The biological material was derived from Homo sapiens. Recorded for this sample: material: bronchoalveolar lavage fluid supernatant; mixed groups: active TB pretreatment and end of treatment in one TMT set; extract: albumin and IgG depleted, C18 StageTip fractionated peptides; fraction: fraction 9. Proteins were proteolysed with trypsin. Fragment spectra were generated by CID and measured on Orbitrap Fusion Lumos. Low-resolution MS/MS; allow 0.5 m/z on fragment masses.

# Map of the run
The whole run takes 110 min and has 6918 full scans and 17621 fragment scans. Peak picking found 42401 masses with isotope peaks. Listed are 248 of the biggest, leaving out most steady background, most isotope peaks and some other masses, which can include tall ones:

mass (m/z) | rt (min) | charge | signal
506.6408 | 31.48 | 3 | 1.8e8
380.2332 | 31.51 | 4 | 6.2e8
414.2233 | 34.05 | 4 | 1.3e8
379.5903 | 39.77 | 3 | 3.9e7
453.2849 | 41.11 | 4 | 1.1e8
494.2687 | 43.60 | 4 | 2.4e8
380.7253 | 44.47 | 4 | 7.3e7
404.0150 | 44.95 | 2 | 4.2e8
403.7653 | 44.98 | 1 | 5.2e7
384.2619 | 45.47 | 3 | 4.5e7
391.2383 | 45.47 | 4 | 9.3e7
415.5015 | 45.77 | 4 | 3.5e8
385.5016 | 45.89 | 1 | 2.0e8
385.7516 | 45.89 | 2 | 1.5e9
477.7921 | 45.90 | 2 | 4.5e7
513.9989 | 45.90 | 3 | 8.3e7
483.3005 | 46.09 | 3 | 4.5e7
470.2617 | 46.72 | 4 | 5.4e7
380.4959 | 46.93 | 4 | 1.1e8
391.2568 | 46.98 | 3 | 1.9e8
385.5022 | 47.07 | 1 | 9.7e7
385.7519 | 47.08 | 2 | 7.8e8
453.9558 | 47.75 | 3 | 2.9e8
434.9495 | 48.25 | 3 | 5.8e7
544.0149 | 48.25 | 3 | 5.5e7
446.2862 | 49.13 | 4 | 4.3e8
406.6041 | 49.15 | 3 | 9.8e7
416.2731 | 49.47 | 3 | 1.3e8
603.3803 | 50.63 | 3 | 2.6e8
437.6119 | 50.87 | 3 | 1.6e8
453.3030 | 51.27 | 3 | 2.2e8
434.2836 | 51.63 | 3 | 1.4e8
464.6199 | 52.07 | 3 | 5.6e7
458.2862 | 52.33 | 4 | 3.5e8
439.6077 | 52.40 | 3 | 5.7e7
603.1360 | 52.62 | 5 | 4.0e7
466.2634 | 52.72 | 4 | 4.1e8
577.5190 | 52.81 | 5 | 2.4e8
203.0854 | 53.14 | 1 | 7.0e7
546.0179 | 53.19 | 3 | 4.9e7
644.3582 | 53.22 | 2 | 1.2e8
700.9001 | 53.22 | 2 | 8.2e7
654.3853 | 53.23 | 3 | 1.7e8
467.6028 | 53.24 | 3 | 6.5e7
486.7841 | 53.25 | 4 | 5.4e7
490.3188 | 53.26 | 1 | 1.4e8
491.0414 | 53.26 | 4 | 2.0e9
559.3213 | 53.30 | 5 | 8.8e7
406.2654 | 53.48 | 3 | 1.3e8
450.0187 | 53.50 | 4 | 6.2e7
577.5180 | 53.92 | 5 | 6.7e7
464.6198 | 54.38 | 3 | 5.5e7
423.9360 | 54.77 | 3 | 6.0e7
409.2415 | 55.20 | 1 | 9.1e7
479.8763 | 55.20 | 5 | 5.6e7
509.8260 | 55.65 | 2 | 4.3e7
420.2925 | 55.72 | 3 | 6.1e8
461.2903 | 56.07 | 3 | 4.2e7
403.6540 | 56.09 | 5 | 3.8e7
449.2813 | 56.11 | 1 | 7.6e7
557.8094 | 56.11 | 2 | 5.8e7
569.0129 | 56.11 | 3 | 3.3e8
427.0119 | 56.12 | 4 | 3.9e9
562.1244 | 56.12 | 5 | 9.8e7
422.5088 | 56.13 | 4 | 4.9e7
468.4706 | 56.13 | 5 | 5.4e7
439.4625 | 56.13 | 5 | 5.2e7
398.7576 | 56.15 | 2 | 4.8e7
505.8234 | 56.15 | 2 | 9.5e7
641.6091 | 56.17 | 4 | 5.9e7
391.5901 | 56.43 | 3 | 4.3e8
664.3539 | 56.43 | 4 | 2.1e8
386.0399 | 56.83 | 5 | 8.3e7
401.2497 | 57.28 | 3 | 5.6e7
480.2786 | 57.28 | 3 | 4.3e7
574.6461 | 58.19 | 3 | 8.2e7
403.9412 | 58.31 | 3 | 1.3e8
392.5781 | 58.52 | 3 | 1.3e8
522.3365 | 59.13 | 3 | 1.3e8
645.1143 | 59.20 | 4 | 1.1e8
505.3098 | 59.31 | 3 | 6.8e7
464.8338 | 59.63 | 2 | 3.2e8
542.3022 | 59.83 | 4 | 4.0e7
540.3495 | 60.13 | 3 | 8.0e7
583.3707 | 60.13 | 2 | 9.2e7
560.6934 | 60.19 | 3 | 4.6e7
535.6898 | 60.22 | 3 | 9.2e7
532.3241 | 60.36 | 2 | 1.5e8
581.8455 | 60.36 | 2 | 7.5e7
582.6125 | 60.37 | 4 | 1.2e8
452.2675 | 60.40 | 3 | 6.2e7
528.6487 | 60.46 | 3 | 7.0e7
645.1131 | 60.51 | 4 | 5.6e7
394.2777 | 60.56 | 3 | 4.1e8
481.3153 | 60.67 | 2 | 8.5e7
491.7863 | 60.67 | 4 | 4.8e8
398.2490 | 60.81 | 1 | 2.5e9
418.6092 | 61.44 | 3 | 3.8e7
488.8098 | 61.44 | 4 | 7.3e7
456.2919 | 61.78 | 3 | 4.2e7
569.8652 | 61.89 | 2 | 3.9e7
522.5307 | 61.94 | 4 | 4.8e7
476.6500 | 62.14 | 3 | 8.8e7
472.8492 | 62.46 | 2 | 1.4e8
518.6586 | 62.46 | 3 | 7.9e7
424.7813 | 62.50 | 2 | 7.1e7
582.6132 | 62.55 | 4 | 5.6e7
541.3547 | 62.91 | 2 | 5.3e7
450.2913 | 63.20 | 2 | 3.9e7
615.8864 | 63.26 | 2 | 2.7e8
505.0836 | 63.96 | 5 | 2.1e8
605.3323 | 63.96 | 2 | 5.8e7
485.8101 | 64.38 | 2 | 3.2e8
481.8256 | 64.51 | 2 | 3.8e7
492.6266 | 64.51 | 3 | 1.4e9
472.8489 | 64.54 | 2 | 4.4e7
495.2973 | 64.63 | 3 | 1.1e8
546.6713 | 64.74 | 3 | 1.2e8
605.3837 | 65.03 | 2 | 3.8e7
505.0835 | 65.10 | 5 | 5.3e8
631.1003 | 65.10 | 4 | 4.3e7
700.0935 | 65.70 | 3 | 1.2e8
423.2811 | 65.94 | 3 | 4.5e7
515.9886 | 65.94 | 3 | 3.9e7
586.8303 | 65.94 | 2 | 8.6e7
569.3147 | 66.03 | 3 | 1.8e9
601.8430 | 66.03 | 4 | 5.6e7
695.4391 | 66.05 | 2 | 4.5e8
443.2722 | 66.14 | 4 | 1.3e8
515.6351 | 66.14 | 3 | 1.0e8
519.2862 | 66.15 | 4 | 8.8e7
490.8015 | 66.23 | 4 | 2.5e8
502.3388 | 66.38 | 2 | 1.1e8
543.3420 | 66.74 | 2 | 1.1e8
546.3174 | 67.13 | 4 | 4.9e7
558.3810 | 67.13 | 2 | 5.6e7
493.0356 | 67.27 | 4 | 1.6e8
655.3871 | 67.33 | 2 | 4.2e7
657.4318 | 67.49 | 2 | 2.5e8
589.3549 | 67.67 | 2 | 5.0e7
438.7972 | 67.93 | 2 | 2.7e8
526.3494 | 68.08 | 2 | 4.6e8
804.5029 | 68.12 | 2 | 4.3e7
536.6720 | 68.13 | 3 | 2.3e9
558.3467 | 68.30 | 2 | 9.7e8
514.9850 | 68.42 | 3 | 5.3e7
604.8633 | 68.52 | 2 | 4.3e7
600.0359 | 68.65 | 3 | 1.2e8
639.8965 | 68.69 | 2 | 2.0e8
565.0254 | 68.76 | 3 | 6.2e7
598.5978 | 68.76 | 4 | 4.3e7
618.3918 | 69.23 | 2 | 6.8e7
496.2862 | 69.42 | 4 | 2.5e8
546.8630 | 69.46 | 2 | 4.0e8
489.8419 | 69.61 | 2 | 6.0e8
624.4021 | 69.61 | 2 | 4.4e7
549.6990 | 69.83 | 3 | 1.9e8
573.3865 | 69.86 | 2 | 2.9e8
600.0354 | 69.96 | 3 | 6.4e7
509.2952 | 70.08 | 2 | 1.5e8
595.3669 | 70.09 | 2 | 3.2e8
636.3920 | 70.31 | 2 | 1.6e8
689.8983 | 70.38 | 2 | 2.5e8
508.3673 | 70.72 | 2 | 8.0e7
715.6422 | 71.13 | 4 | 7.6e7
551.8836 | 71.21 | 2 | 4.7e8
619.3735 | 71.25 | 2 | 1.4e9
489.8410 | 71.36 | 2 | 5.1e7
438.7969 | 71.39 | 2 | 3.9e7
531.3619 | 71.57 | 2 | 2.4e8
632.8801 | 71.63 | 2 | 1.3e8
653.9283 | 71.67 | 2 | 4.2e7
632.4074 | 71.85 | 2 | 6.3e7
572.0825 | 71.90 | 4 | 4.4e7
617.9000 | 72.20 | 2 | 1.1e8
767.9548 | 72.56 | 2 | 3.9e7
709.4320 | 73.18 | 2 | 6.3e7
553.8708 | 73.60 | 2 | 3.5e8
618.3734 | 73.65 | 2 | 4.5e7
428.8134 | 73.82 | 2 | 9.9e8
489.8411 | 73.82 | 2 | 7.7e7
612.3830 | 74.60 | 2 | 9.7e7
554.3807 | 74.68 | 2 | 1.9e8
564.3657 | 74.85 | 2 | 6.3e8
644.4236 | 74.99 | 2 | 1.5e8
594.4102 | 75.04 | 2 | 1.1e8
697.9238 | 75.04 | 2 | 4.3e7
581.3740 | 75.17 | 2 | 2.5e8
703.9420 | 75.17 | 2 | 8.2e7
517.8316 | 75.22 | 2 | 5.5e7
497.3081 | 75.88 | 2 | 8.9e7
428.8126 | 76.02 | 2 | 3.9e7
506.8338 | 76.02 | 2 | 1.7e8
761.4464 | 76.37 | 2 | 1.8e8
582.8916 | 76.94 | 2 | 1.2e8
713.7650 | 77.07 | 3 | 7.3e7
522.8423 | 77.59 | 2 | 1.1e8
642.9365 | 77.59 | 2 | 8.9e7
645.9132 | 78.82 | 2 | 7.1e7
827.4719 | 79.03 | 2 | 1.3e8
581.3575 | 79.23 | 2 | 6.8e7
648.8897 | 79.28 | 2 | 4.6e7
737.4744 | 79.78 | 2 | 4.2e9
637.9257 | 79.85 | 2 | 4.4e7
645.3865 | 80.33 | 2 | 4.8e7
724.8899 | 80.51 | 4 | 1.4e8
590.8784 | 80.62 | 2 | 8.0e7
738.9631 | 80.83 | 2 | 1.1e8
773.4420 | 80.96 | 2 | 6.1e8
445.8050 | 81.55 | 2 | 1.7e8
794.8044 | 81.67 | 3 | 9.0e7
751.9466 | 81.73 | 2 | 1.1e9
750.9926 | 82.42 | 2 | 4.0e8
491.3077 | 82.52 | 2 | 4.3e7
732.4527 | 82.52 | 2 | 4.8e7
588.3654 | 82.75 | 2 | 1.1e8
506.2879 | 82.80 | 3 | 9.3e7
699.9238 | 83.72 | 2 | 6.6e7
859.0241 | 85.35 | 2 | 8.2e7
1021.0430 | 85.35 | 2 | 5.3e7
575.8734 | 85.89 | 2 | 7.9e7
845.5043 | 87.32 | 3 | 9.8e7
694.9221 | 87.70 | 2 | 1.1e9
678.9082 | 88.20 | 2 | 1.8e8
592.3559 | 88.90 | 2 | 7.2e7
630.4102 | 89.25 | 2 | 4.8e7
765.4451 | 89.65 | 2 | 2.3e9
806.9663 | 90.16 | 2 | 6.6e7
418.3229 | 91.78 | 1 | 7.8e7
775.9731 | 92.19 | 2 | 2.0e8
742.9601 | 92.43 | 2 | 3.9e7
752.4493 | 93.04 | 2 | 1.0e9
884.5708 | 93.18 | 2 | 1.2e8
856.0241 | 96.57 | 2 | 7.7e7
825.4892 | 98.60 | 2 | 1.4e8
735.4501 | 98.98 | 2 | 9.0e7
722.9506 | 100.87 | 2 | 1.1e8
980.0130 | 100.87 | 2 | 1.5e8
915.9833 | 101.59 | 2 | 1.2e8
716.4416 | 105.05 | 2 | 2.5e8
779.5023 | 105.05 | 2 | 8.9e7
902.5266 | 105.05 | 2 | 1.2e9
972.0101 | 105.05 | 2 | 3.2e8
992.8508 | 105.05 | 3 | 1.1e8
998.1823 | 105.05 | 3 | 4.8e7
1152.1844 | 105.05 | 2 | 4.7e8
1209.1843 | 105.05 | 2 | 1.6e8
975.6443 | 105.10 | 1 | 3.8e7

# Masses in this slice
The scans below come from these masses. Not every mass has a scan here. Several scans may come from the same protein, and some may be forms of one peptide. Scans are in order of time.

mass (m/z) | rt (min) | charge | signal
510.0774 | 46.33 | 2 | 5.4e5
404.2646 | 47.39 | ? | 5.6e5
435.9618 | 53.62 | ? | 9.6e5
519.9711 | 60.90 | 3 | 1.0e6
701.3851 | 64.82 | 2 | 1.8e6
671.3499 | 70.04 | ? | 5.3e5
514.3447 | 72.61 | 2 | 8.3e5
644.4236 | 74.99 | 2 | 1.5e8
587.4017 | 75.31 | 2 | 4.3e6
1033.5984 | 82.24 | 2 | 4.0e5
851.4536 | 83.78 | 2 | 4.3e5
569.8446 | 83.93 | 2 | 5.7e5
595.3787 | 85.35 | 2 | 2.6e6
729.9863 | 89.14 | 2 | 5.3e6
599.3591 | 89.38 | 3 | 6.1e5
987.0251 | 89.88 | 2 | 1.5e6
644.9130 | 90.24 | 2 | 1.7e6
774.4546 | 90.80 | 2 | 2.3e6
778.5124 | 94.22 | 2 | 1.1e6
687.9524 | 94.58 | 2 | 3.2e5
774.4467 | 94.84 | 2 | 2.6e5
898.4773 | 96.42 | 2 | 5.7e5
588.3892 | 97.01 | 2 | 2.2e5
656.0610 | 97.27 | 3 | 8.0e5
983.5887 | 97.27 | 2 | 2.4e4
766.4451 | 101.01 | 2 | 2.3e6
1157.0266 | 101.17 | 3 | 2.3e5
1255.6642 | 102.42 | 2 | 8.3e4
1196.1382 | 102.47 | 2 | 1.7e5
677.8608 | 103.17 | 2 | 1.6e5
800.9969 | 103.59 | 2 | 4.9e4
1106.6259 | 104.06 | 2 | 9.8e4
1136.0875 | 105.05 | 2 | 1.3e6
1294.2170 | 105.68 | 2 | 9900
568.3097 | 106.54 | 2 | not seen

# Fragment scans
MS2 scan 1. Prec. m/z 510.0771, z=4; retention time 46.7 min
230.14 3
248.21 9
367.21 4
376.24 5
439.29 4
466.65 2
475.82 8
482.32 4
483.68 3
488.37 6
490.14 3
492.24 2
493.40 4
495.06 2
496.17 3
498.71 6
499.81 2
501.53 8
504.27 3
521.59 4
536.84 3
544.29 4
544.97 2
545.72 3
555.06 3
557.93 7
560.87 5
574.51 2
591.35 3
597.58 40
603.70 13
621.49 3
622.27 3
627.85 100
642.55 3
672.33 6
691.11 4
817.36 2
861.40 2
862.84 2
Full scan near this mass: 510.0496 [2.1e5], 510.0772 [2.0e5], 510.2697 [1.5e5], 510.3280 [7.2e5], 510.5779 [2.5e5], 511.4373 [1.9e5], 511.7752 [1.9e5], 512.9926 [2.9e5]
Peptide call: unassigned

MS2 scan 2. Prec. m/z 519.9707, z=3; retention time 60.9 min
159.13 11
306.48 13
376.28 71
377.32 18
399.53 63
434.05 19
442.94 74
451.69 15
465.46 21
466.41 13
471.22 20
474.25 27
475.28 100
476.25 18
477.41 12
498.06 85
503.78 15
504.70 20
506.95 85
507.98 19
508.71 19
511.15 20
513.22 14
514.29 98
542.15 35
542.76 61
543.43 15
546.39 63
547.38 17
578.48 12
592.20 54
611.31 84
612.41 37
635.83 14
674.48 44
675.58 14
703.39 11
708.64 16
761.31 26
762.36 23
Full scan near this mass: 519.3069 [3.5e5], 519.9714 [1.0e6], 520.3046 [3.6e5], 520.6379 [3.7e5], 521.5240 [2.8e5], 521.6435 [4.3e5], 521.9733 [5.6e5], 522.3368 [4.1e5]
Peptide call: [TMT6plex]-MLHWSQAVK[TMT6plex] (confident, 99%)
Fragment matches: 475.28 is y2; 514.29 is prec-H2O^3+; 506.95 is b6^2+; 611.31 is b3; 442.94 is b5^2+; 376.28 is y1; 546.39 is y3; 399.53 is b4^2+; 592.20 is b8^2+; 674.48 is y4; 612.41 is b3 13C; 542.15 is b7^2+; 474.25 is b2 or y6^2+; 761.31 is y5; 476.25 is y2 13C; 377.32 is y1 13C; 547.38 is y3 13C; 675.58 is y4 13C; 159.13 is W immonium

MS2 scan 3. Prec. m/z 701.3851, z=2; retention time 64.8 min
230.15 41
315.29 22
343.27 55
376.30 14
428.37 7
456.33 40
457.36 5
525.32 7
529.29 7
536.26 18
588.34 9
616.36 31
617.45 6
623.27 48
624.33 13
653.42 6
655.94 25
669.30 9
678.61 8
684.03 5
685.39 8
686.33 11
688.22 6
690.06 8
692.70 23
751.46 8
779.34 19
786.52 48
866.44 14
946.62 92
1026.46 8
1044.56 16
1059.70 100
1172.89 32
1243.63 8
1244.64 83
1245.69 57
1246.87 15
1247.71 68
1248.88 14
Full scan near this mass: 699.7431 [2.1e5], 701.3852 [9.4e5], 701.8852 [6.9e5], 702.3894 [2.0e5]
Peptide call: [TMT6plex]-LLC[Carbamidomethyl]YSC[Carbamidomethyl]K[TMT6plex] (confident, 99%)
Fragment matches: 1059.70 is y6; 946.62 is y5; 343.27 is b1; 623.27 is y3; 786.52 is y4; 456.33 is b2; 616.36 is b3; 692.70 is prec-H2O^2+; 315.29 is a1; 779.34 is b4; 536.26 is y2; 866.44 is b5; 376.30 is y1; 624.33 is y3 13C; 588.34 is a3; 751.46 is a4; 1026.46 is b6; 428.37 is a2; 617.45 is b3 13C; 457.36 is b2 13C

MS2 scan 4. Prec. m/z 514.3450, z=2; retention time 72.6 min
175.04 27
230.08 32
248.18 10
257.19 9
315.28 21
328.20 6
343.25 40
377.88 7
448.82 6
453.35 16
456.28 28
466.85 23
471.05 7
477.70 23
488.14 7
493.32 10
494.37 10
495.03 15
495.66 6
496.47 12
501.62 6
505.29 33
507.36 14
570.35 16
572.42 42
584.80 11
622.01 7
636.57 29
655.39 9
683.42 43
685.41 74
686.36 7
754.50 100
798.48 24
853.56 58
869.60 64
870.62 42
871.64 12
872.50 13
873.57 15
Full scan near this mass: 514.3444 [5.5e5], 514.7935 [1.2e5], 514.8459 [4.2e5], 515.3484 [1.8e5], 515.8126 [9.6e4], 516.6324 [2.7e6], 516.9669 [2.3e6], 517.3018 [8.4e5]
Peptide call: [TMT6plex]-LLGGLAVR (fairly confident, 85%)
Fragment matches: 754.50 is b6; 685.41 is y7; 853.56 is b7; 683.42 is b5; 572.42 is y6; 343.25 is b1; 505.29 is prec-H2O^2+; 230.08 is y4^2+; 456.28 is b2; 175.04 is y1; 315.28 is a1; 570.35 is b4; 257.19 is y2-NH3; 686.36 is y7 13C; 328.20 is y3-NH3

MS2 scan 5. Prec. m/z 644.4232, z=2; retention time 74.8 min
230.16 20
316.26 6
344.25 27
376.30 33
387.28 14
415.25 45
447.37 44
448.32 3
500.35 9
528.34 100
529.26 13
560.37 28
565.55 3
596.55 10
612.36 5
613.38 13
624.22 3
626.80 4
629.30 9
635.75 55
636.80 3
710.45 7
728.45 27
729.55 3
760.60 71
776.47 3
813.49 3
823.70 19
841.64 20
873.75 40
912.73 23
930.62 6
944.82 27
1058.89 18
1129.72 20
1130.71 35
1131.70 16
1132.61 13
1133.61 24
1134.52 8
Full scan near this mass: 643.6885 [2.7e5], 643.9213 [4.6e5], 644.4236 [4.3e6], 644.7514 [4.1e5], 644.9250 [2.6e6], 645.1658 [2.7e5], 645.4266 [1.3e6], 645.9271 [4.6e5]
Peptide call: [TMT6plex]-NALLSLAK[TMT6plex] (confident, 99%)
Fragment matches: 528.34 is b3; 760.60 is y5; 635.75 is prec-H2O^2+; 415.25 is b2; 447.37 is y2; 873.75 is y6; 376.30 is y1; 560.37 is y3; 728.45 is b5; 944.82 is y7; 344.25 is b1; 912.73 is b7; 841.64 is b6; 823.70 is b6-H2O; 387.28 is a2; 529.26 is b3 13C; 500.35 is a3; 710.45 is b5-H2O; 316.26 is a1; 813.49 is a6; 448.32 is y2 13C; 729.55 is b5 13C

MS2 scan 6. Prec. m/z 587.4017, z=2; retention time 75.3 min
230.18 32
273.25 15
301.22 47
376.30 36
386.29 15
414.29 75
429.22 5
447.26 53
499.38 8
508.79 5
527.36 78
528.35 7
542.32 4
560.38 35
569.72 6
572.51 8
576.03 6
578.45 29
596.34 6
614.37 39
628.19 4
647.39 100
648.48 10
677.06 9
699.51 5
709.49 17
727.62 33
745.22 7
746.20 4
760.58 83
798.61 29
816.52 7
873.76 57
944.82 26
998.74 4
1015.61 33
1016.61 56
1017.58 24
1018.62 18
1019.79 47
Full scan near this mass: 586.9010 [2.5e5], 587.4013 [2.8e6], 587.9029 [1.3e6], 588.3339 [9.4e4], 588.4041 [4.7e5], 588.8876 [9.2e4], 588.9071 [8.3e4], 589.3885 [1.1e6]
Against scan 5, the neutral mass is about 114.04 Da lighter. Recurring here: scan 5's y1, y2, y3, y5 and y6. Shifted by that mass: scan 5's b2 to 301.22 (b1 here), b3 to 414.29 (b2 here), b5 to 614.37 (b4 here), b6 to 727.62 (b5 here), b7 to 798.61 (b6 here).
Peptide call: [TMT6plex]-ALLSLAK[TMT6plex] (confident, 99%)
Fragment matches: 647.39 is y4; 760.58 is y5; 527.36 is b3; 414.29 is b2; 873.76 is y6; 447.26 is y2; 301.22 is b1; 614.37 is b4; 376.30 is y1; 560.38 is y3; 727.62 is b5; 578.45 is prec-H2O^2+; 798.61 is b6; 709.49 is b5-H2O; 273.25 is a1; 386.29 is a2; 648.48 is y4 13C; 499.38 is a3; 528.35 is b3 13C; 596.34 is b4-H2O; 699.51 is a5; 429.22 is y2-H2O; 542.32 is y3-H2O

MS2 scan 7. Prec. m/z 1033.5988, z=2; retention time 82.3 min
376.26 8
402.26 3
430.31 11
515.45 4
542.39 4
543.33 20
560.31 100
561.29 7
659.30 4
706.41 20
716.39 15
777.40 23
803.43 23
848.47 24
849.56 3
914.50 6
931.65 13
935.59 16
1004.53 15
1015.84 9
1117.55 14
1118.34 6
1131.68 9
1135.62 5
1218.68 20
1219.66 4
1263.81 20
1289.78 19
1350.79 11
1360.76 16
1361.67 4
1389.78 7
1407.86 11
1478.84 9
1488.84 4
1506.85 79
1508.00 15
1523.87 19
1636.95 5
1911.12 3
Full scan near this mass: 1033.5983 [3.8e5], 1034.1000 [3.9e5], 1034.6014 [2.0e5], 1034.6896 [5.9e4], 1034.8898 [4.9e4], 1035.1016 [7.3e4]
Peptide call: [TMT6plex]-SLIYAASSLQSGVPSK[TMT6plex] (confident, 99%)
Fragment matches: 560.31 is y3; 1506.85 is b13; 848.47 is b6; 777.40 is b5; 803.43 is y6; 1263.81 is b10; 1218.68 is y10; 543.33 is b3; 706.41 is b4; 1289.78 is y11; 1523.87 is y13; 935.59 is b7; 1360.76 is y12; 716.39 is y5; 1004.53 is b8-H2O; 1508.00 is b13 13C; 1117.55 is b9-H2O; 931.65 is y7; 430.31 is b2; 1407.86 is b12; 1350.79 is b11; 1131.68 is y9; 1478.84 is a13; 376.26 is y1; 1389.78 is b12-H2O; 561.29 is y3 13C; 914.50 is y7-NH3; 1135.62 is b9; 1636.95 is y14; 659.30 is y4; 1219.66 is y10 13C; 542.39 is y3-H2O; 515.45 is a3; 1488.84 is b13-H2O; 1361.67 is y12 13C; 849.56 is b6 13C; 402.26 is a2

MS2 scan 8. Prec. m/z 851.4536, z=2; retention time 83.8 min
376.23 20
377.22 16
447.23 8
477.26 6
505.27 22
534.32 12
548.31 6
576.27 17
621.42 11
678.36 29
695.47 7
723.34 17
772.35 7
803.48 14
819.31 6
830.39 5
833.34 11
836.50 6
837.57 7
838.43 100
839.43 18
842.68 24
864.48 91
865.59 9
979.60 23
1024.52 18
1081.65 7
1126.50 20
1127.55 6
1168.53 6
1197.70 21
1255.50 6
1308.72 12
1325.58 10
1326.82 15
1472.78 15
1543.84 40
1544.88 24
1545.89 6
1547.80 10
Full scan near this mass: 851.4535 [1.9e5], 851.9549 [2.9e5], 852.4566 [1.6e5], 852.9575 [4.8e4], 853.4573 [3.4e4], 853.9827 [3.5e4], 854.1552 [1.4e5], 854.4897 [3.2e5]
Peptide call: [TMT6plex]-FQAFDWGSSAK[TMT6plex] (confident, 99%)
Fragment matches: 838.43 is b5; 864.48 is y6; 678.36 is y5; 842.68 is prec-H2O^2+; 979.60 is y7; 505.27 is b2; 1197.70 is y9; 1126.50 is y8; 376.23 is y1; 839.43 is b5 13C; 1024.52 is b6; 576.27 is b3; 723.34 is b4; 377.22 is b1; 534.32 is y3; 1308.72 is y10-NH3 or b10-H2O; 621.42 is y4; 1325.58 is y10; 865.59 is y6 13C; 447.23 is y2; 1081.65 is b7; 695.47 is a4; 548.31 is a3; 1127.55 is y8 13C; 1255.50 is b9; 1168.53 is b8; 477.26 is a2

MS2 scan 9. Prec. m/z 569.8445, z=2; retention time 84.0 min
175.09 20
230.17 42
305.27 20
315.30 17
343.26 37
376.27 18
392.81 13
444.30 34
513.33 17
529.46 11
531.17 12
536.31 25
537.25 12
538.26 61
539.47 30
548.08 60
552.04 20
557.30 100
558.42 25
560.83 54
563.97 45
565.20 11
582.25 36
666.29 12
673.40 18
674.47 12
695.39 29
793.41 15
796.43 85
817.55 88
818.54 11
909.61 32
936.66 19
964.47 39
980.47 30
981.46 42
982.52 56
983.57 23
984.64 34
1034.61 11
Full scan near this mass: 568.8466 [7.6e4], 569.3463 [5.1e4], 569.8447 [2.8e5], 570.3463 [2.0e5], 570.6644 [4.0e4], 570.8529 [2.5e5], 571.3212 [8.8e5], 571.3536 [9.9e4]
Peptide call: [TMT6plex]-LTIPYFR (confident, 99%)
Fragment matches: 557.30 is b3; 817.55 is b5; 796.43 is y6; 560.83 is prec-H2O^2+; 964.47 is b6; 343.26 is b1; 582.25 is y4; 444.30 is b2; 695.39 is y5; 558.42 is b3 13C; 175.09 is y1; 315.30 is a1; 529.46 is a3; 818.54 is b5 13C

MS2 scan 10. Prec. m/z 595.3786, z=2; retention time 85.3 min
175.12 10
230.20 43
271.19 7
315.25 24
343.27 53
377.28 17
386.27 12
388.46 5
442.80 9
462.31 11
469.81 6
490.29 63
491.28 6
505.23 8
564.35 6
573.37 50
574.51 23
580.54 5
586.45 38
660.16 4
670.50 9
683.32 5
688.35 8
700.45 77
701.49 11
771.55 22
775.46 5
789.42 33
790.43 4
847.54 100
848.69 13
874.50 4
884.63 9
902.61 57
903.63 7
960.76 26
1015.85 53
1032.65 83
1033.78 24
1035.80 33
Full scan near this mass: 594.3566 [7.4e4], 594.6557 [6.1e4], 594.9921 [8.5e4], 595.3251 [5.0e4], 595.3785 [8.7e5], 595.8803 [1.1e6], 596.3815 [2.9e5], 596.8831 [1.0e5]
Peptide call: [TMT6plex]-LFPTTLIR (confident, 99%)
Fragment matches: 847.54 is y7; 700.45 is y6; 490.29 is b2; 902.61 is b6; 343.27 is b1; 586.45 is prec-H2O^2+; 789.42 is b5; 315.25 is a1; 771.55 is b5-H2O; 848.69 is y7 13C; 462.31 is a2; 701.49 is y6 13C; 175.12 is y1; 884.63 is b6-H2O; 670.50 is b4-H2O; 688.35 is b4; 271.19 is y2-NH3; 903.63 is b6 13C; 491.28 is b2 13C; 683.32 is y6-NH3; 790.43 is b5 13C; 874.50 is a6

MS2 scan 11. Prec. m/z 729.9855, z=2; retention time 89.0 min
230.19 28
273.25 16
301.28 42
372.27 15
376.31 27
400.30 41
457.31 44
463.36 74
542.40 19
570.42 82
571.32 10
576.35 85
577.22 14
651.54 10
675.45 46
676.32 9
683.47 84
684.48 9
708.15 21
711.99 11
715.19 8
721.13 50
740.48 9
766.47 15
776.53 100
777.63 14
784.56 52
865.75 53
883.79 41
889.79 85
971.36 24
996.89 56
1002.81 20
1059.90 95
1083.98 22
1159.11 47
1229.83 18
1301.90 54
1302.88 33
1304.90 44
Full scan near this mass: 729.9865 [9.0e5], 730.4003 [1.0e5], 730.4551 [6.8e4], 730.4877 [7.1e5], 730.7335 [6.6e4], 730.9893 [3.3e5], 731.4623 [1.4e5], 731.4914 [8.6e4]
Peptide call: [TMT6plex]-AVGLLTVISK[TMT6plex] (confident, 99%)
Fragment matches: 776.53 is y5; 1059.90 is y8; 576.35 is y3; 889.79 is y6; 683.47 is b5; 570.42 is b4; 463.36 is y2; 784.56 is b6; 721.13 is prec-H2O^2+; 675.45 is y4; 457.31 is b3; 301.28 is b1; 400.30 is b2; 376.31 is y1; 1002.81 is y7; 542.40 is a4; 273.25 is a1; 766.47 is b6-H2O; 372.27 is a2; 777.63 is y5 13C; 577.22 is y3 13C; 571.32 is b4 13C; 684.48 is b5 13C; 676.32 is y4 13C

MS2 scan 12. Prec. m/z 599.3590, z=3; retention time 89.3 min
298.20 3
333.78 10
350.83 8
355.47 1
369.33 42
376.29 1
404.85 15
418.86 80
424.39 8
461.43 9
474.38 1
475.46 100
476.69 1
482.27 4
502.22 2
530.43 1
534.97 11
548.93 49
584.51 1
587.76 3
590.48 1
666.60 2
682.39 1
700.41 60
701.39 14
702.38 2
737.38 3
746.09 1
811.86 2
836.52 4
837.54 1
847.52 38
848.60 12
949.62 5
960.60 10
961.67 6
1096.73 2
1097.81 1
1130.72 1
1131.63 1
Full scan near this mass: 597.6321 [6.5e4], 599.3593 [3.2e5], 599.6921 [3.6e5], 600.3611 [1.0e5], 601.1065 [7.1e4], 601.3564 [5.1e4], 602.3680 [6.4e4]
Compared with scan 10, this peptide measures about 606.31 Da heavier. The peaks in common include that scan's y6 and y7. Shifted by that mass: that scan's b1 to 949.62 (b7 here), b2 to 1096.73 (b8 here).
Peptide call: [TMT6plex]-DHLAAVLFPTTLIR (confident, 99%)
Fragment matches: 475.46 is b7^2+; 418.86 is b6^2+; 700.41 is y6; 548.93 is b8^2+; 369.33 is b5^2+; 847.52 is y7; 701.39 is y6 13C; 848.60 is y7 13C; 960.60 is y8; 333.78 is b4^2+; 350.83 is y6^2+; 424.39 is y7^2+; 961.67 is y8 13C; 949.62 is b7; 836.52 is b6; 482.27 is b2; 298.20 is b3^2+; 737.38 is b5; 502.22 is y4; 1096.73 is b8; 1130.72 is y10; 837.54 is b6 13C; 1097.81 is b8 13C

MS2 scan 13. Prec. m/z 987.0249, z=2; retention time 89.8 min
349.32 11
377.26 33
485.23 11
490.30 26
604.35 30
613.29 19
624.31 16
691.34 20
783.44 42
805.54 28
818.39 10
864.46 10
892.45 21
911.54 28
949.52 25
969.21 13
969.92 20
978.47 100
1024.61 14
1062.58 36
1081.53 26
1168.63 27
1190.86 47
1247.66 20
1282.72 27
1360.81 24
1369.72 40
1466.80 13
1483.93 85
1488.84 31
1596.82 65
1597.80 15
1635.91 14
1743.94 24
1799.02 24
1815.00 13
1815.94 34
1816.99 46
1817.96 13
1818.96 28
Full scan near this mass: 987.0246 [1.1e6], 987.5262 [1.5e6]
Peptide call: [TMT6plex]-FLNSNSGLQGLQFYR (confident, 99%)
Fragment matches: 978.47 is prec-H2O^2+; 1483.93 is y13; 1596.82 is y14; 1190.86 is b9; 783.44 is y6; 1369.72 is y12; 1062.58 is b8; 377.26 is b1; 1488.84 is b12; 604.35 is b3; 805.54 is b5; 911.54 is y7; 1282.72 is y11; 1168.63 is y10; 490.30 is b2; 1081.53 is y9; 949.52 is b7; 1799.02 is b14; 1360.81 is b11; 892.45 is b6; 1247.66 is b10; 691.34 is b4; 613.29 is y4; 1597.80 is y14 13C; 1635.91 is b13; 1024.61 is y8; 1466.80 is y13-NH3; 349.32 is a1; 485.23 is y3; 864.46 is a6

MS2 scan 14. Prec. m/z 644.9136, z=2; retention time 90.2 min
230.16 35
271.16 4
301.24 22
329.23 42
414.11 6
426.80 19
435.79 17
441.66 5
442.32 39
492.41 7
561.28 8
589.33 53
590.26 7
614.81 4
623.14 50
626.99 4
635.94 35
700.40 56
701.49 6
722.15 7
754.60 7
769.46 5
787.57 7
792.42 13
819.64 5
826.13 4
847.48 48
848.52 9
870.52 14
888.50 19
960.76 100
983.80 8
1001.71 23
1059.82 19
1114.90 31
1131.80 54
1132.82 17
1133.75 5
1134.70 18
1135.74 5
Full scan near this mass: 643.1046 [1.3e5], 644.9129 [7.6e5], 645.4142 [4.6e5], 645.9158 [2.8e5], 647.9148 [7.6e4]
Relative to scan 10, this peptide measures about 99.07 Da heavier. Recurring here: that scan's y6 and y7. Shifted by that mass: scan 10's b1 to 442.32 (b2 here), b2 to 589.33 (b3 here), b4 to 787.57 (b5 here), b5 to 888.50 (b6 here), b6 to 1001.71 (b7 here).
Peptide call: [TMT6plex]-VLFPTTLIR (confident, 99%)
Fragment matches: 960.76 is y8; 700.40 is y6; 589.33 is b3; 847.48 is y7; 329.23 is b1; 442.32 is b2; 635.94 is prec-H2O^2+; 1114.90 is b8; 1001.71 is b7; 301.24 is a1; 888.50 is b6; 870.52 is b6-H2O; 848.52 is y7 13C; 561.28 is a3; 787.57 is b5; 590.26 is b3 13C; 701.49 is y6 13C; 769.46 is b5-H2O; 271.16 is y2-NH3

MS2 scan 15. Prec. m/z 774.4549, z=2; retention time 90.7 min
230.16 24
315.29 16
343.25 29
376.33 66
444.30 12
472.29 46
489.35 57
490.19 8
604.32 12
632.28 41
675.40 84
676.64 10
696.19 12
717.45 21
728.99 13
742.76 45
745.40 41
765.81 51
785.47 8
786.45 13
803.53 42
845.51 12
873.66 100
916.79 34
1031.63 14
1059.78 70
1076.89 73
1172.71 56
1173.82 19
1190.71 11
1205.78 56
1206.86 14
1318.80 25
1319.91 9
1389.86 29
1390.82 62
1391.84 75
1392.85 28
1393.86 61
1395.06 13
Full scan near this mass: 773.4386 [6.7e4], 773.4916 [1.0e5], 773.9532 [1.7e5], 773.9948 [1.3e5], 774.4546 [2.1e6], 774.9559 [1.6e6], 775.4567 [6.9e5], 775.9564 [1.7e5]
Peptide call: [TMT6plex]-LEC[Carbamidomethyl]LQWLK[TMT6plex] (confident, 99%)
Fragment matches: 873.66 is b5; 675.40 is y3; 1076.89 is y6; 1059.78 is b6; 376.33 is y1; 489.35 is y2; 1172.71 is b7; 1205.78 is y7; 765.81 is prec-H2O^2+; 472.29 is b2; 803.53 is y4; 745.40 is b4; 632.28 is b3; 916.79 is y5; 343.25 is b1; 717.45 is a4; 1173.82 is b7 13C; 315.29 is a1; 1206.86 is y7 13C; 1031.63 is a6; 786.45 is y4-NH3; 604.32 is a3; 444.30 is a2; 845.51 is a5; 490.19 is y2 13C; 785.47 is y4-H2O

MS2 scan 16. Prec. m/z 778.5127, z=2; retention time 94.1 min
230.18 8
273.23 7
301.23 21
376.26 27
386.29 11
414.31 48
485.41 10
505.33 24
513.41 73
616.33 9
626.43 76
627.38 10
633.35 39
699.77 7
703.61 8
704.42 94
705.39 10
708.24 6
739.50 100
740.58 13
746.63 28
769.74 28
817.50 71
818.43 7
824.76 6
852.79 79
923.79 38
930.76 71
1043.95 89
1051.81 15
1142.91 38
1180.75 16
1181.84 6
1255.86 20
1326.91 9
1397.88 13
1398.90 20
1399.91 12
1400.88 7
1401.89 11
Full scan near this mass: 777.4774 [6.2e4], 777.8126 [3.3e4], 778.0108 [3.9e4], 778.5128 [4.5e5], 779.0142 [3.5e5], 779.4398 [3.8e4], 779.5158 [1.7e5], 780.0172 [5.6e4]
Peptide call: [TMT6plex]-ALVLLIAQEK[TMT6plex] (confident, 99%)
Fragment matches: 739.50 is b5; 704.42 is y4; 852.79 is b6; 626.43 is b4; 513.41 is b3; 930.76 is y6; 817.50 is y5; 414.31 is b2; 633.35 is y3; 923.79 is b7; 1142.91 is y8; 769.74 is prec-H2O^2+; 376.26 is y1; 505.33 is y2; 301.23 is b1; 1255.86 is y9; 1180.75 is b9; 1051.81 is b8; 740.58 is b5 13C; 386.29 is a2; 705.39 is y4 13C; 627.38 is b4 13C; 485.41 is a3; 616.33 is y3-NH3; 818.43 is y5 13C; 273.23 is a1; 824.76 is a6; 1181.84 is b9 13C

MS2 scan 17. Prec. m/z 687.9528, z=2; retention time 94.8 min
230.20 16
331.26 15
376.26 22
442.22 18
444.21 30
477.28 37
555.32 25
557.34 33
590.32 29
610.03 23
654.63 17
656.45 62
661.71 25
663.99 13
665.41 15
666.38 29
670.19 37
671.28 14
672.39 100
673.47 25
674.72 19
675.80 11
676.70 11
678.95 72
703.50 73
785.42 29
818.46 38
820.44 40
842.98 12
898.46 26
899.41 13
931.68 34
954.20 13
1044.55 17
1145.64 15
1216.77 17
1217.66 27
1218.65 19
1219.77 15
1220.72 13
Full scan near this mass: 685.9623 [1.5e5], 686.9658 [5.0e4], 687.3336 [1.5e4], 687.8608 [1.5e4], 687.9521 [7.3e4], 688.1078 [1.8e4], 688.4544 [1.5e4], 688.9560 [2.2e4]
Peptide call: [TMT6plex]-TIIDILTK[TMT6plex] (confident, 99%)
Fragment matches: 672.39 is b4; 703.50 is y4; 678.95 is prec-H2O^2+; 818.46 is y5; 477.28 is y2; 931.68 is y6; 557.34 is b3; 444.21 is b2; 785.42 is b5; 590.32 is y3; 898.46 is b6; 673.47 is b4 13C; 376.26 is y1; 1044.55 is y7; 331.26 is b1; 899.41 is b6 13C

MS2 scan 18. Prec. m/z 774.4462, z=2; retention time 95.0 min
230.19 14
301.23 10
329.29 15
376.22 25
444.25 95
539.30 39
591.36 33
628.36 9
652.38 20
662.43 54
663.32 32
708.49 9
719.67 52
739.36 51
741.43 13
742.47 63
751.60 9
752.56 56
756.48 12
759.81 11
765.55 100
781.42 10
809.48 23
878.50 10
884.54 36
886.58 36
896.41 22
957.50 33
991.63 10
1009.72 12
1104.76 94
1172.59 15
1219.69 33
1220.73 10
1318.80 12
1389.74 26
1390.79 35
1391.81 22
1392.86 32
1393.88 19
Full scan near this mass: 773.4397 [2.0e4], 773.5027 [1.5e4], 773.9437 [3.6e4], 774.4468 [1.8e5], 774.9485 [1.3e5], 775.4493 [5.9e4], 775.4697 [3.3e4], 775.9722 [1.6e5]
Peptide call: [TMT6plex]-VDFAFSLYK[TMT6plex] (confident, 99%)
Fragment matches: 765.55 is prec-H2O^2+; 444.25 is b2; 1104.76 is y7; 662.43 is b4; 739.36 is y4; 539.30 is y2; 886.58 is y5; 591.36 is b3; 957.50 is y6; 1219.69 is y8; 376.22 is y1; 809.48 is b5; 896.41 is b6; 652.38 is y3; 329.29 is b1; 1172.59 is b8; 1009.72 is b7; 781.42 is a5; 301.23 is a1; 991.63 is b7-H2O; 1220.73 is y8 13C; 878.50 is b6-H2O

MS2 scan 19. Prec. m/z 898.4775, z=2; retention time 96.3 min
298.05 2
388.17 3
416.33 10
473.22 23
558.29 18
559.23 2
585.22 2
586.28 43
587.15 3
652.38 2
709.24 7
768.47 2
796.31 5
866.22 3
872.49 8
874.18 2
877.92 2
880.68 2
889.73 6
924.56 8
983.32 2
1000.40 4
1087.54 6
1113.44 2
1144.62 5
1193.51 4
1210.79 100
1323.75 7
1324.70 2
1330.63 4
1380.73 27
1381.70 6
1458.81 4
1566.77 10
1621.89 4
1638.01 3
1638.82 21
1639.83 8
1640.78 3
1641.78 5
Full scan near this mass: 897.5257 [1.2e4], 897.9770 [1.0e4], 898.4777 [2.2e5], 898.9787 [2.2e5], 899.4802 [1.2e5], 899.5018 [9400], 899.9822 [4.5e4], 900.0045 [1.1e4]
Peptide call: [TMT6plex]-WGLPLQYGWQYR (confident, 99%)
Fragment matches: 1210.79 is y9; 586.28 is b3; 1380.73 is y11; 473.22 is b2; 558.29 is a3; 416.33 is b1; 924.56 is b6; 872.49 is y6; 1323.75 is y10; 709.24 is y5; 1087.54 is b7; 1381.70 is y11 13C; 1144.62 is b8; 796.31 is b5; 1000.40 is y7; 1458.81 is b10; 1330.63 is b9; 1621.89 is b11; 1193.51 is y9-NH3; 388.17 is a1; 587.15 is b3 13C; 1113.44 is y8; 768.47 is a5; 652.38 is y4; 1324.70 is y10 13C

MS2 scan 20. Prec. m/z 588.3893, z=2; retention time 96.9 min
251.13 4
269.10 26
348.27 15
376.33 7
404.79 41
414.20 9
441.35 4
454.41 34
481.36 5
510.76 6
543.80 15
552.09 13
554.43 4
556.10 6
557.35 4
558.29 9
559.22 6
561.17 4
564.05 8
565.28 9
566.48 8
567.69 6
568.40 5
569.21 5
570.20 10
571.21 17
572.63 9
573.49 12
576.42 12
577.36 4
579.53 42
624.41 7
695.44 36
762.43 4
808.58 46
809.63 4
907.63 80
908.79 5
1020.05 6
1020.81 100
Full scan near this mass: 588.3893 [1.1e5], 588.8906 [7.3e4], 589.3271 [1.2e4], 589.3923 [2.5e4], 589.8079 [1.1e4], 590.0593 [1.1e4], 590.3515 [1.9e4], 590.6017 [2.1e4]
Peptide call: [TMT6plex]-ALPLALVLH (confident, 99%)
Fragment matches: 1020.81 is b8; 907.63 is b7; 808.58 is b6; 579.53 is prec-H2O^2+; 695.44 is b5; 269.10 is y2; 414.20 is b2; 624.41 is b4; 908.79 is b7 13C; 481.36 is y4; 809.63 is b6 13C; 251.13 is y2-H2O; 762.43 is y7

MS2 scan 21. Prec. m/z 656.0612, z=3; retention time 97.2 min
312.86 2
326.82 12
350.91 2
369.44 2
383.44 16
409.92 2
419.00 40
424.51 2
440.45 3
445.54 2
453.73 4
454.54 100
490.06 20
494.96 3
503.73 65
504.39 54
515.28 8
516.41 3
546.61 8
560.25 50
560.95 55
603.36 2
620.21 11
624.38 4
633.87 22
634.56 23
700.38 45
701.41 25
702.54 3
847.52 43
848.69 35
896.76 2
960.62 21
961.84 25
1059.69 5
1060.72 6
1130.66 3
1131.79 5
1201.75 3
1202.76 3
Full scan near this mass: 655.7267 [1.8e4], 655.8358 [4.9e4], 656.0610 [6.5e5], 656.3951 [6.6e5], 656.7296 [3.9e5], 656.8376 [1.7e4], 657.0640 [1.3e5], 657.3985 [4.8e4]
Compared with scan 12, the neutral mass is about 170.11 Da heavier. Shared peaks include scan 12's y6, y6^2+, y7, y7^2+, y8 and y10. Shifted by that mass, divided by the ion's charge: scan 12's b3^2+ to 383.44 (b5^2+ here), b4^2+ to 419.00 (b6^2+ here), b5^2+ to 454.54 (b7^2+ here), b6^2+ to 503.73 (b8^2+ here), b7^2+ to 560.25 (b9^2+ here).
Peptide call: [TMT6plex]-AVDHLAAVLFPTTLIR (confident, 99%)
Fragment matches: 454.54 is b7^2+; 503.73 is b8^2+; 560.25 is b9^2+; 700.38 is y6; 847.52 is y7; 419.00 is b6^2+; 701.41 is y6 13C; 633.87 is b10^2+; 960.62 is y8; 383.44 is b5^2+; 326.82 is b4^2+; 515.28 is b3; 1059.69 is y9; 624.38 is a4; 1130.66 is y10; 494.96 is b8-H2O^2+; 516.41 is b3 13C; 1201.75 is y11; 350.91 is y6^2+; 424.51 is y7^2+; 603.36 is y5

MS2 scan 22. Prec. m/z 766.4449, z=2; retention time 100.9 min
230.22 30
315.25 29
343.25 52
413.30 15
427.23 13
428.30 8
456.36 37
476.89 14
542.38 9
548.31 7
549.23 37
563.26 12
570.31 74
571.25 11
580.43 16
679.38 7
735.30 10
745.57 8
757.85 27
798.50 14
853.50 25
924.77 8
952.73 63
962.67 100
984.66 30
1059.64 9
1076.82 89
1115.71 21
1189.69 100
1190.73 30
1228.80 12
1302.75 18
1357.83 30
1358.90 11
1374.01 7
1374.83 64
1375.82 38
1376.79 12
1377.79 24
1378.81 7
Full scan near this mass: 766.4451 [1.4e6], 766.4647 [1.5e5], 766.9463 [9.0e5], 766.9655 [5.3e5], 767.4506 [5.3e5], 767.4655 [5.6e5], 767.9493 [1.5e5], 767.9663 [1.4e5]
Peptide call: [TMT6plex]-IINPWVYLER (confident, 99%)
Fragment matches: 962.67 is y7; 1189.69 is y9; 1076.82 is y8; 570.31 is b3; 952.73 is b6; 343.25 is b1; 456.36 is b2; 1357.83 is b9; 1190.73 is y9 13C; 315.25 is a1; 853.50 is b5; 1115.71 is b7; 580.43 is y4; 1228.80 is b8; 563.26 is y4-NH3; 1358.90 is b9 13C; 571.25 is b3 13C; 1059.64 is y8-NH3; 542.38 is a3; 924.77 is a6; 679.38 is y5

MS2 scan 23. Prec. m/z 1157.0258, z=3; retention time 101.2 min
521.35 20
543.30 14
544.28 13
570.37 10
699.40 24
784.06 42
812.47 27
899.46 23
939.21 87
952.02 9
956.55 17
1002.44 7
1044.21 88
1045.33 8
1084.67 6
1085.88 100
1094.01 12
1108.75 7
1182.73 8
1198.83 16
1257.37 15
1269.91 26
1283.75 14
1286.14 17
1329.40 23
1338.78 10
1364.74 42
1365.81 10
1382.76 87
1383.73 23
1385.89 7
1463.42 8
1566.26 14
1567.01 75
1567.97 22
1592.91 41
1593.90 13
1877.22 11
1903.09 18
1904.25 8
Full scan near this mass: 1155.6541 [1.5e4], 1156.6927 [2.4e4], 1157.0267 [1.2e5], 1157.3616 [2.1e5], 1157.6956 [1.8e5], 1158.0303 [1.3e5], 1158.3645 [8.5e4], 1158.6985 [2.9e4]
Peptide call: [TMT6plex]-NLLEISGPETVPLPNVPSIALPSK[TMT6plex]PAK[TMT6plex] (confident, 99%)
Fragment matches: 1085.88 is y6; 1044.21 is b18^2+ or y16^2+; 939.21 is y14^2+; 1382.76 is b11; 1567.01 is y11; 784.06 is y11^2+; 1364.74 is b11-H2O; 1592.91 is b13; 812.47 is b5; 1269.91 is y8; 699.40 is b4; 1329.40 is y22^2+; 1383.73 is b11 13C; 899.46 is b6; 1567.97 is y11 13C; 1903.09 is b16; 956.55 is b7; 1286.14 is y21^2+; 1198.83 is y7; 1257.37 is y20^2+; 543.30 is y6^2+; 1283.75 is b10; 1593.90 is b13 13C; 1094.01 is y17^2+; 1877.22 is y14; 1365.81 is b11-H2O 13C; 570.37 is b3; 952.02 is b16^2+; 1182.73 is b9; 1463.42 is b24^2+; 1904.25 is b16 13C; 1385.89 is y23^2+; 1084.67 is y17-H2O^2+

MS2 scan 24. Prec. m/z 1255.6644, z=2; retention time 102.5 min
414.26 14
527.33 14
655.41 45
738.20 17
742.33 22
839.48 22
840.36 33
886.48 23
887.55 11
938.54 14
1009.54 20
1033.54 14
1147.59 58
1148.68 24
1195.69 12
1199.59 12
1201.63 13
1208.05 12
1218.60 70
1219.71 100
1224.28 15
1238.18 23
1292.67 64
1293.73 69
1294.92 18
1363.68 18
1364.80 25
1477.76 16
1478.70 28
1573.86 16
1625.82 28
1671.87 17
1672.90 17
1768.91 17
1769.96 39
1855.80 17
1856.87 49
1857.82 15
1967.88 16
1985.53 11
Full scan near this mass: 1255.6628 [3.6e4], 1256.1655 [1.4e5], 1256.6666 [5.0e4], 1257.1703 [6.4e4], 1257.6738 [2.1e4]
Peptide call: [TMT6plex]-AILQSGSFNAPWAVTSLYEAR (confident, 99%)
Fragment matches: 1218.60 is b10; 1292.67 is y11; 1147.59 is b9; 655.41 is b4; 1148.68 is b9 13C; 886.48 is b7; 742.33 is b5; 839.48 is y7; 1009.54 is y9; 1363.68 is y12; 1768.91 is y16; 1671.87 is b14; 1672.90 is b14 13C; 1855.80 is y17; 738.20 is y6; 1477.76 is y13; 414.26 is b2; 1033.54 is b8; 938.54 is y8; 527.33 is b3; 1201.63 is b10-NH3; 1195.69 is y10; 887.55 is b7 13C

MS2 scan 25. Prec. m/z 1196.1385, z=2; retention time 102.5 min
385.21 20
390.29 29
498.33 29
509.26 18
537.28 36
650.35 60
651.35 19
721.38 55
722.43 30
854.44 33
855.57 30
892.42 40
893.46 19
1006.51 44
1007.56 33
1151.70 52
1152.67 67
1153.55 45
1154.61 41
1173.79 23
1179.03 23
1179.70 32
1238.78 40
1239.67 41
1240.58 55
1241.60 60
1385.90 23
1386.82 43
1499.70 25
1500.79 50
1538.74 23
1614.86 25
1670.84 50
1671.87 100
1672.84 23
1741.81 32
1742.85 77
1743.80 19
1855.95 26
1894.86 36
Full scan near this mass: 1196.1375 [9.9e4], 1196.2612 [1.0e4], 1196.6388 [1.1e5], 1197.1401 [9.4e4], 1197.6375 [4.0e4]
Peptide call: [TMT6plex]-C[Carbamidomethyl]FLAGNNFSPTVNLELPLR (confident, 99%)
Fragment matches: 650.35 is b3; 1240.58 is b9; 721.38 is b4; 1151.70 is y10; 1670.84 is y15; 1006.51 is b7; 892.42 is b6; 1238.78 is y11; 537.28 is b2; 854.44 is y7; 1007.56 is b7 13C; 1741.81 is y16; 498.33 is y4; 390.29 is b1; 1499.70 is y13; 1385.90 is y12; 385.21 is y3; 651.35 is b3 13C; 893.46 is b6 13C; 509.26 is a2

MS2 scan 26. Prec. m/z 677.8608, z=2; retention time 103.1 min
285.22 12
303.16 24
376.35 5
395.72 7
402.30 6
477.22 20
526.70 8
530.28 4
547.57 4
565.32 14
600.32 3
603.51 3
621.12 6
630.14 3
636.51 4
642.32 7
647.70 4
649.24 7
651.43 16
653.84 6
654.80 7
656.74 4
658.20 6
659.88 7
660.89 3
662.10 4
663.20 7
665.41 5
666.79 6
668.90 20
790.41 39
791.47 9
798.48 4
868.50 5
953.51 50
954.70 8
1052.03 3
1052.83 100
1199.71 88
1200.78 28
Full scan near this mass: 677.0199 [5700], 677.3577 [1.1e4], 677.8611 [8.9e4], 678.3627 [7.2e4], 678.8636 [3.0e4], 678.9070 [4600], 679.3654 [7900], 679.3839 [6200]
Peptide call: [TMT6plex]-WNFIYVFH (confident, 99%)
Fragment matches: 1199.71 is b7; 953.51 is b5; 790.41 is b4; 1200.78 is b7 13C; 303.16 is y2; 668.90 is prec-H2O^2+; 565.32 is y4; 285.22 is y2-H2O; 791.47 is b4 13C; 954.70 is b5 13C; 402.30 is y3; 530.28 is b2

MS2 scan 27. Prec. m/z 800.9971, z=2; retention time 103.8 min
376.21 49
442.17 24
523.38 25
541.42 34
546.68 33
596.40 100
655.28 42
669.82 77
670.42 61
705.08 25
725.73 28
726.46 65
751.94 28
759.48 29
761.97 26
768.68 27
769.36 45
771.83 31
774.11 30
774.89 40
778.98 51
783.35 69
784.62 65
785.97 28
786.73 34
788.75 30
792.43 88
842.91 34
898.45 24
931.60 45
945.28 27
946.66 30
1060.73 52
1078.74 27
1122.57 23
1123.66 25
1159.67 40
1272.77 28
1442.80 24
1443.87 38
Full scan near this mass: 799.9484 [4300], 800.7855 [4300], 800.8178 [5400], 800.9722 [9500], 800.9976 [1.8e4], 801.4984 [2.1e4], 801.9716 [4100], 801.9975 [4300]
Peptide call: [TMT6plex]-VLVNYIFFK[TMT6plex] (confident, 99%)
Fragment matches: 792.43 is prec-H2O^2+; 783.35 is y4; 670.42 is y3; 1060.73 is y6; 376.21 is y1; 931.60 is b6; 655.28 is b4; 1159.67 is y7; 541.42 is b3; 946.66 is y5; 1272.77 is y8; 1078.74 is b7; 523.38 is y2 or b3-H2O; 442.17 is b2

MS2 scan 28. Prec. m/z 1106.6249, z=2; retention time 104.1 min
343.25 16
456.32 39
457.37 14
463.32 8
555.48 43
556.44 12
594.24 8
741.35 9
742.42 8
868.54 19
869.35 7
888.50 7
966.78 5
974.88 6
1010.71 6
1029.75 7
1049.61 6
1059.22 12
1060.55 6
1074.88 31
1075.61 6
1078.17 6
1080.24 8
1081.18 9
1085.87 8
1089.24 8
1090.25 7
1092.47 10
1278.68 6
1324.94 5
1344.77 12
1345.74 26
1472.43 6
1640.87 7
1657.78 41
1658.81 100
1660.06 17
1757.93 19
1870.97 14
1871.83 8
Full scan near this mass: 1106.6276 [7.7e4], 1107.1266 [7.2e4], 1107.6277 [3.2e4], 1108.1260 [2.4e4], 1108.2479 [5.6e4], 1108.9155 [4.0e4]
Peptide call: [TMT6plex]-IIVPTDTQNIFFMSK[TMT6plex] (confident, 99%)
Fragment matches: 555.48 is b3; 1657.78 is y12; 456.32 is b2; 868.54 is b6; 343.25 is b1; 457.37 is b2 13C; 1344.77 is y9; 556.44 is b3 13C; 741.35 is y4; 594.24 is y3; 463.32 is y2; 1640.87 is y12-NH3; 888.50 is y5; 869.35 is b6 13C; 1324.94 is b10

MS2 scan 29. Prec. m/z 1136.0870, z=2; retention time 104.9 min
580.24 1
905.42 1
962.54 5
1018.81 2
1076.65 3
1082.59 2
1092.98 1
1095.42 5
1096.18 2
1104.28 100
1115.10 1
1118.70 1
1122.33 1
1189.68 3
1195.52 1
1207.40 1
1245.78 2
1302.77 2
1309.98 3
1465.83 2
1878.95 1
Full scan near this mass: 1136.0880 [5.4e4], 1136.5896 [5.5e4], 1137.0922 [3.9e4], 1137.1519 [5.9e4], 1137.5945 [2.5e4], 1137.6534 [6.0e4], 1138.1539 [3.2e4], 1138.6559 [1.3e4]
Compared with scan 22, this peptide measures about 739.28 Da heavier. The peaks in common include scan 22's y7, y8 and y9. Shifted by that mass: scan 22's b1 to 1082.59 (b7 here).
Peptide call: [TMT6plex]-VENSM[Oxidation]YIINPWVYLER (fairly confident, 90%)
Fragment matches: 962.54 is y7; 1076.65 is y8; 1189.68 is y9; 1465.83 is y11; 1082.59 is b7; 1302.77 is y10

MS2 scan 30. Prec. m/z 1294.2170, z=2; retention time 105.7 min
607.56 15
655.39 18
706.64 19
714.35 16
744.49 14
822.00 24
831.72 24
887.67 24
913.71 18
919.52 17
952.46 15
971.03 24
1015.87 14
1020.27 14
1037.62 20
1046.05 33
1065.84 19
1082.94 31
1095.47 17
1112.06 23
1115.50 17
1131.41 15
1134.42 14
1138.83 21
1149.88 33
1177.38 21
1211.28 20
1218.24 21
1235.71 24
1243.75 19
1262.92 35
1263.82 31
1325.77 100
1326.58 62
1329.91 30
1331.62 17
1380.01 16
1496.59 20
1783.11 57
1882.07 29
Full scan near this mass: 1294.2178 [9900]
Peptide call: [TMT6plex]-DVYVVTDQIPVFVTMFQK[TMT6plex] (fairly confident, 90%)
Fragment matches: 1325.77 is y9; 1326.58 is y9 13C; 1783.11 is y13; 1262.92 is b9; 1149.88 is b8; 1263.82 is b9 13C; 1882.07 is y14; 706.64 is b4; 607.56 is b3

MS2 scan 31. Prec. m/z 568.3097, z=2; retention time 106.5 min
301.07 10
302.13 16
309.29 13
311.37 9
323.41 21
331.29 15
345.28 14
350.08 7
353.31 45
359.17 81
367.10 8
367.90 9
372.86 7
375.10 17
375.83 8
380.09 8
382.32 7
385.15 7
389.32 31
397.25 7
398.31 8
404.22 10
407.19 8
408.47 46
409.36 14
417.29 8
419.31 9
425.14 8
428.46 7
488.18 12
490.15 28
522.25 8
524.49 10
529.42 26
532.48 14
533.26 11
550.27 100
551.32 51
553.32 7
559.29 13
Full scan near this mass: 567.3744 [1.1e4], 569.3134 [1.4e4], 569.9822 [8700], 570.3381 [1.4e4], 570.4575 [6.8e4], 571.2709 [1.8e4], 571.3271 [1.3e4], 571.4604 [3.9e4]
Peptide call: unknown

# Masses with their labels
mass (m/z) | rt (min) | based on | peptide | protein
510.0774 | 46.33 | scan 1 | no label | -
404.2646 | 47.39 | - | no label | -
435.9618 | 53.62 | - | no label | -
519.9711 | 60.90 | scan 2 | [TMT6plex]-MLHWSQAVK[TMT6plex] | LIPA
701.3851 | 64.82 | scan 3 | [TMT6plex]-LLC[Carbamidomethyl]YSC[Carbamidomethyl]K[TMT6plex] | PSCA
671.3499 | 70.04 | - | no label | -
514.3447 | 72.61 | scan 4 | [TMT6plex]-LLGGLAVR | RPS3
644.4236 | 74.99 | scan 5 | [TMT6plex]-NALLSLAK[TMT6plex] | ANXA1
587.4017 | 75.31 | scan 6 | [TMT6plex]-ALLSLAK[TMT6plex] | ANXA1
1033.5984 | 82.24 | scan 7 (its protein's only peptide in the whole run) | [TMT6plex]-SLIYAASSLQSGVPSK[TMT6plex] | IGKV1-16 (rests on one peptide)
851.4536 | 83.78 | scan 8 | [TMT6plex]-FQAFDWGSSAK[TMT6plex] | LIPA
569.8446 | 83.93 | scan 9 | [TMT6plex]-LTIPYFR | SERPINA3
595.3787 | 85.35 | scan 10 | [TMT6plex]-LFPTTLIR | LEG1
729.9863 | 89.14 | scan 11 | [TMT6plex]-AVGLLTVISK[TMT6plex] | PSCA
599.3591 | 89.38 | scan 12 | [TMT6plex]-DHLAAVLFPTTLIR | LEG1
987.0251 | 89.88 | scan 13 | [TMT6plex]-FLNSNSGLQGLQFYR | MUC4
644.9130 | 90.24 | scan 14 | [TMT6plex]-VLFPTTLIR | LEG1
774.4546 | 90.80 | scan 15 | [TMT6plex]-LEC[Carbamidomethyl]LQWLK[TMT6plex] | MUC4
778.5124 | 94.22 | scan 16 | [TMT6plex]-ALVLLIAQEK[TMT6plex] | GSS
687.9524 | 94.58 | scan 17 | [TMT6plex]-TIIDILTK[TMT6plex] | ANXA1
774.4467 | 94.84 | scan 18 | [TMT6plex]-VDFAFSLYK[TMT6plex] | SERPINA3 (or a close relative)
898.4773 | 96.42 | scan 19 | [TMT6plex]-WGLPLQYGWQYR | LEG1
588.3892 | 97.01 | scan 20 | [TMT6plex]-ALPLALVLH | TYMP
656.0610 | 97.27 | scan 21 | [TMT6plex]-AVDHLAAVLFPTTLIR | LEG1
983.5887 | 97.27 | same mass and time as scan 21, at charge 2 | [TMT6plex]-AVDHLAAVLFPTTLIR | LEG1
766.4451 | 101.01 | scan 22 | [TMT6plex]-IINPWVYLER | LEG1
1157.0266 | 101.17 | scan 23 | [TMT6plex]-NLLEISGPETVPLPNVPSIALPSK[TMT6plex]PAK[TMT6plex] | CHMP4B
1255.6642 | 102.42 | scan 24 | [TMT6plex]-AILQSGSFNAPWAVTSLYEAR | BCHE
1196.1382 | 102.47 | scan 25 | [TMT6plex]-C[Carbamidomethyl]FLAGNNFSPTVNLELPLR | MUC4
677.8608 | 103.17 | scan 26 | [TMT6plex]-WNFIYVFH | GPNMB
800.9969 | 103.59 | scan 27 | [TMT6plex]-VLVNYIFFK[TMT6plex] | SERPINA3 (or a close relative)
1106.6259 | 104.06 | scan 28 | [TMT6plex]-IIVPTDTQNIFFMSK[TMT6plex] | SERPINA3
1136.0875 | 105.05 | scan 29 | [TMT6plex]-VENSM[Oxidation]YIINPWVYLER | LEG1
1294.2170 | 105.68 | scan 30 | [TMT6plex]-DVYVVTDQIPVFVTMFQK[TMT6plex] | GPNMB
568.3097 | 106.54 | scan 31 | no label | -

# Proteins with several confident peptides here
- Scans 2 and 8: 2 peptides of Lysosomal acid lipase/cholesteryl ester hydrolase (LIPA, P38571). These scans cover residues 293-301 and 305-315 of its 399 residues.
- Scans 3 and 11: 2 peptides of Prostate stem cell antigen (PSCA, O43653). These scans cover residues 12-18 and 46-55 of its 114 residues.
- Scans 5, 6 and 17: 3 peptides of Annexin A1 (ANXA1, P04083). These scans cover residues 64-71 and 178-185 of its 346 residues.
- Scans 9, 18, 27 and 28: 4 peptides of Alpha-1-antichymotrypsin (SERPINA3, P01011). These scans cover residues 54-62, 206-214, 249-255 and 402-416 of its 423 residues. 2 of the peptides could also come from a close relative.
- Scans 10, 12, 14, 19, 21, 22 and 29: 7 peptides of Protein LEG1 homolog (LEG1, Q6P5S2). These scans cover residues 45-60, 88-99 and 243-258 of its 330 residues.
- Scans 13, 15 and 25: 3 peptides of Mucin-4 (MUC4, Q99102). These scans cover residues 4534-4548, 4559-4566 and 5156-5174 of its 5412 residues.
- Scans 26 and 30: 2 peptides of Transmembrane glycoprotein NMB (GPNMB, Q14956). These scans cover residues 171-178 and 228-245 of its 572 residues.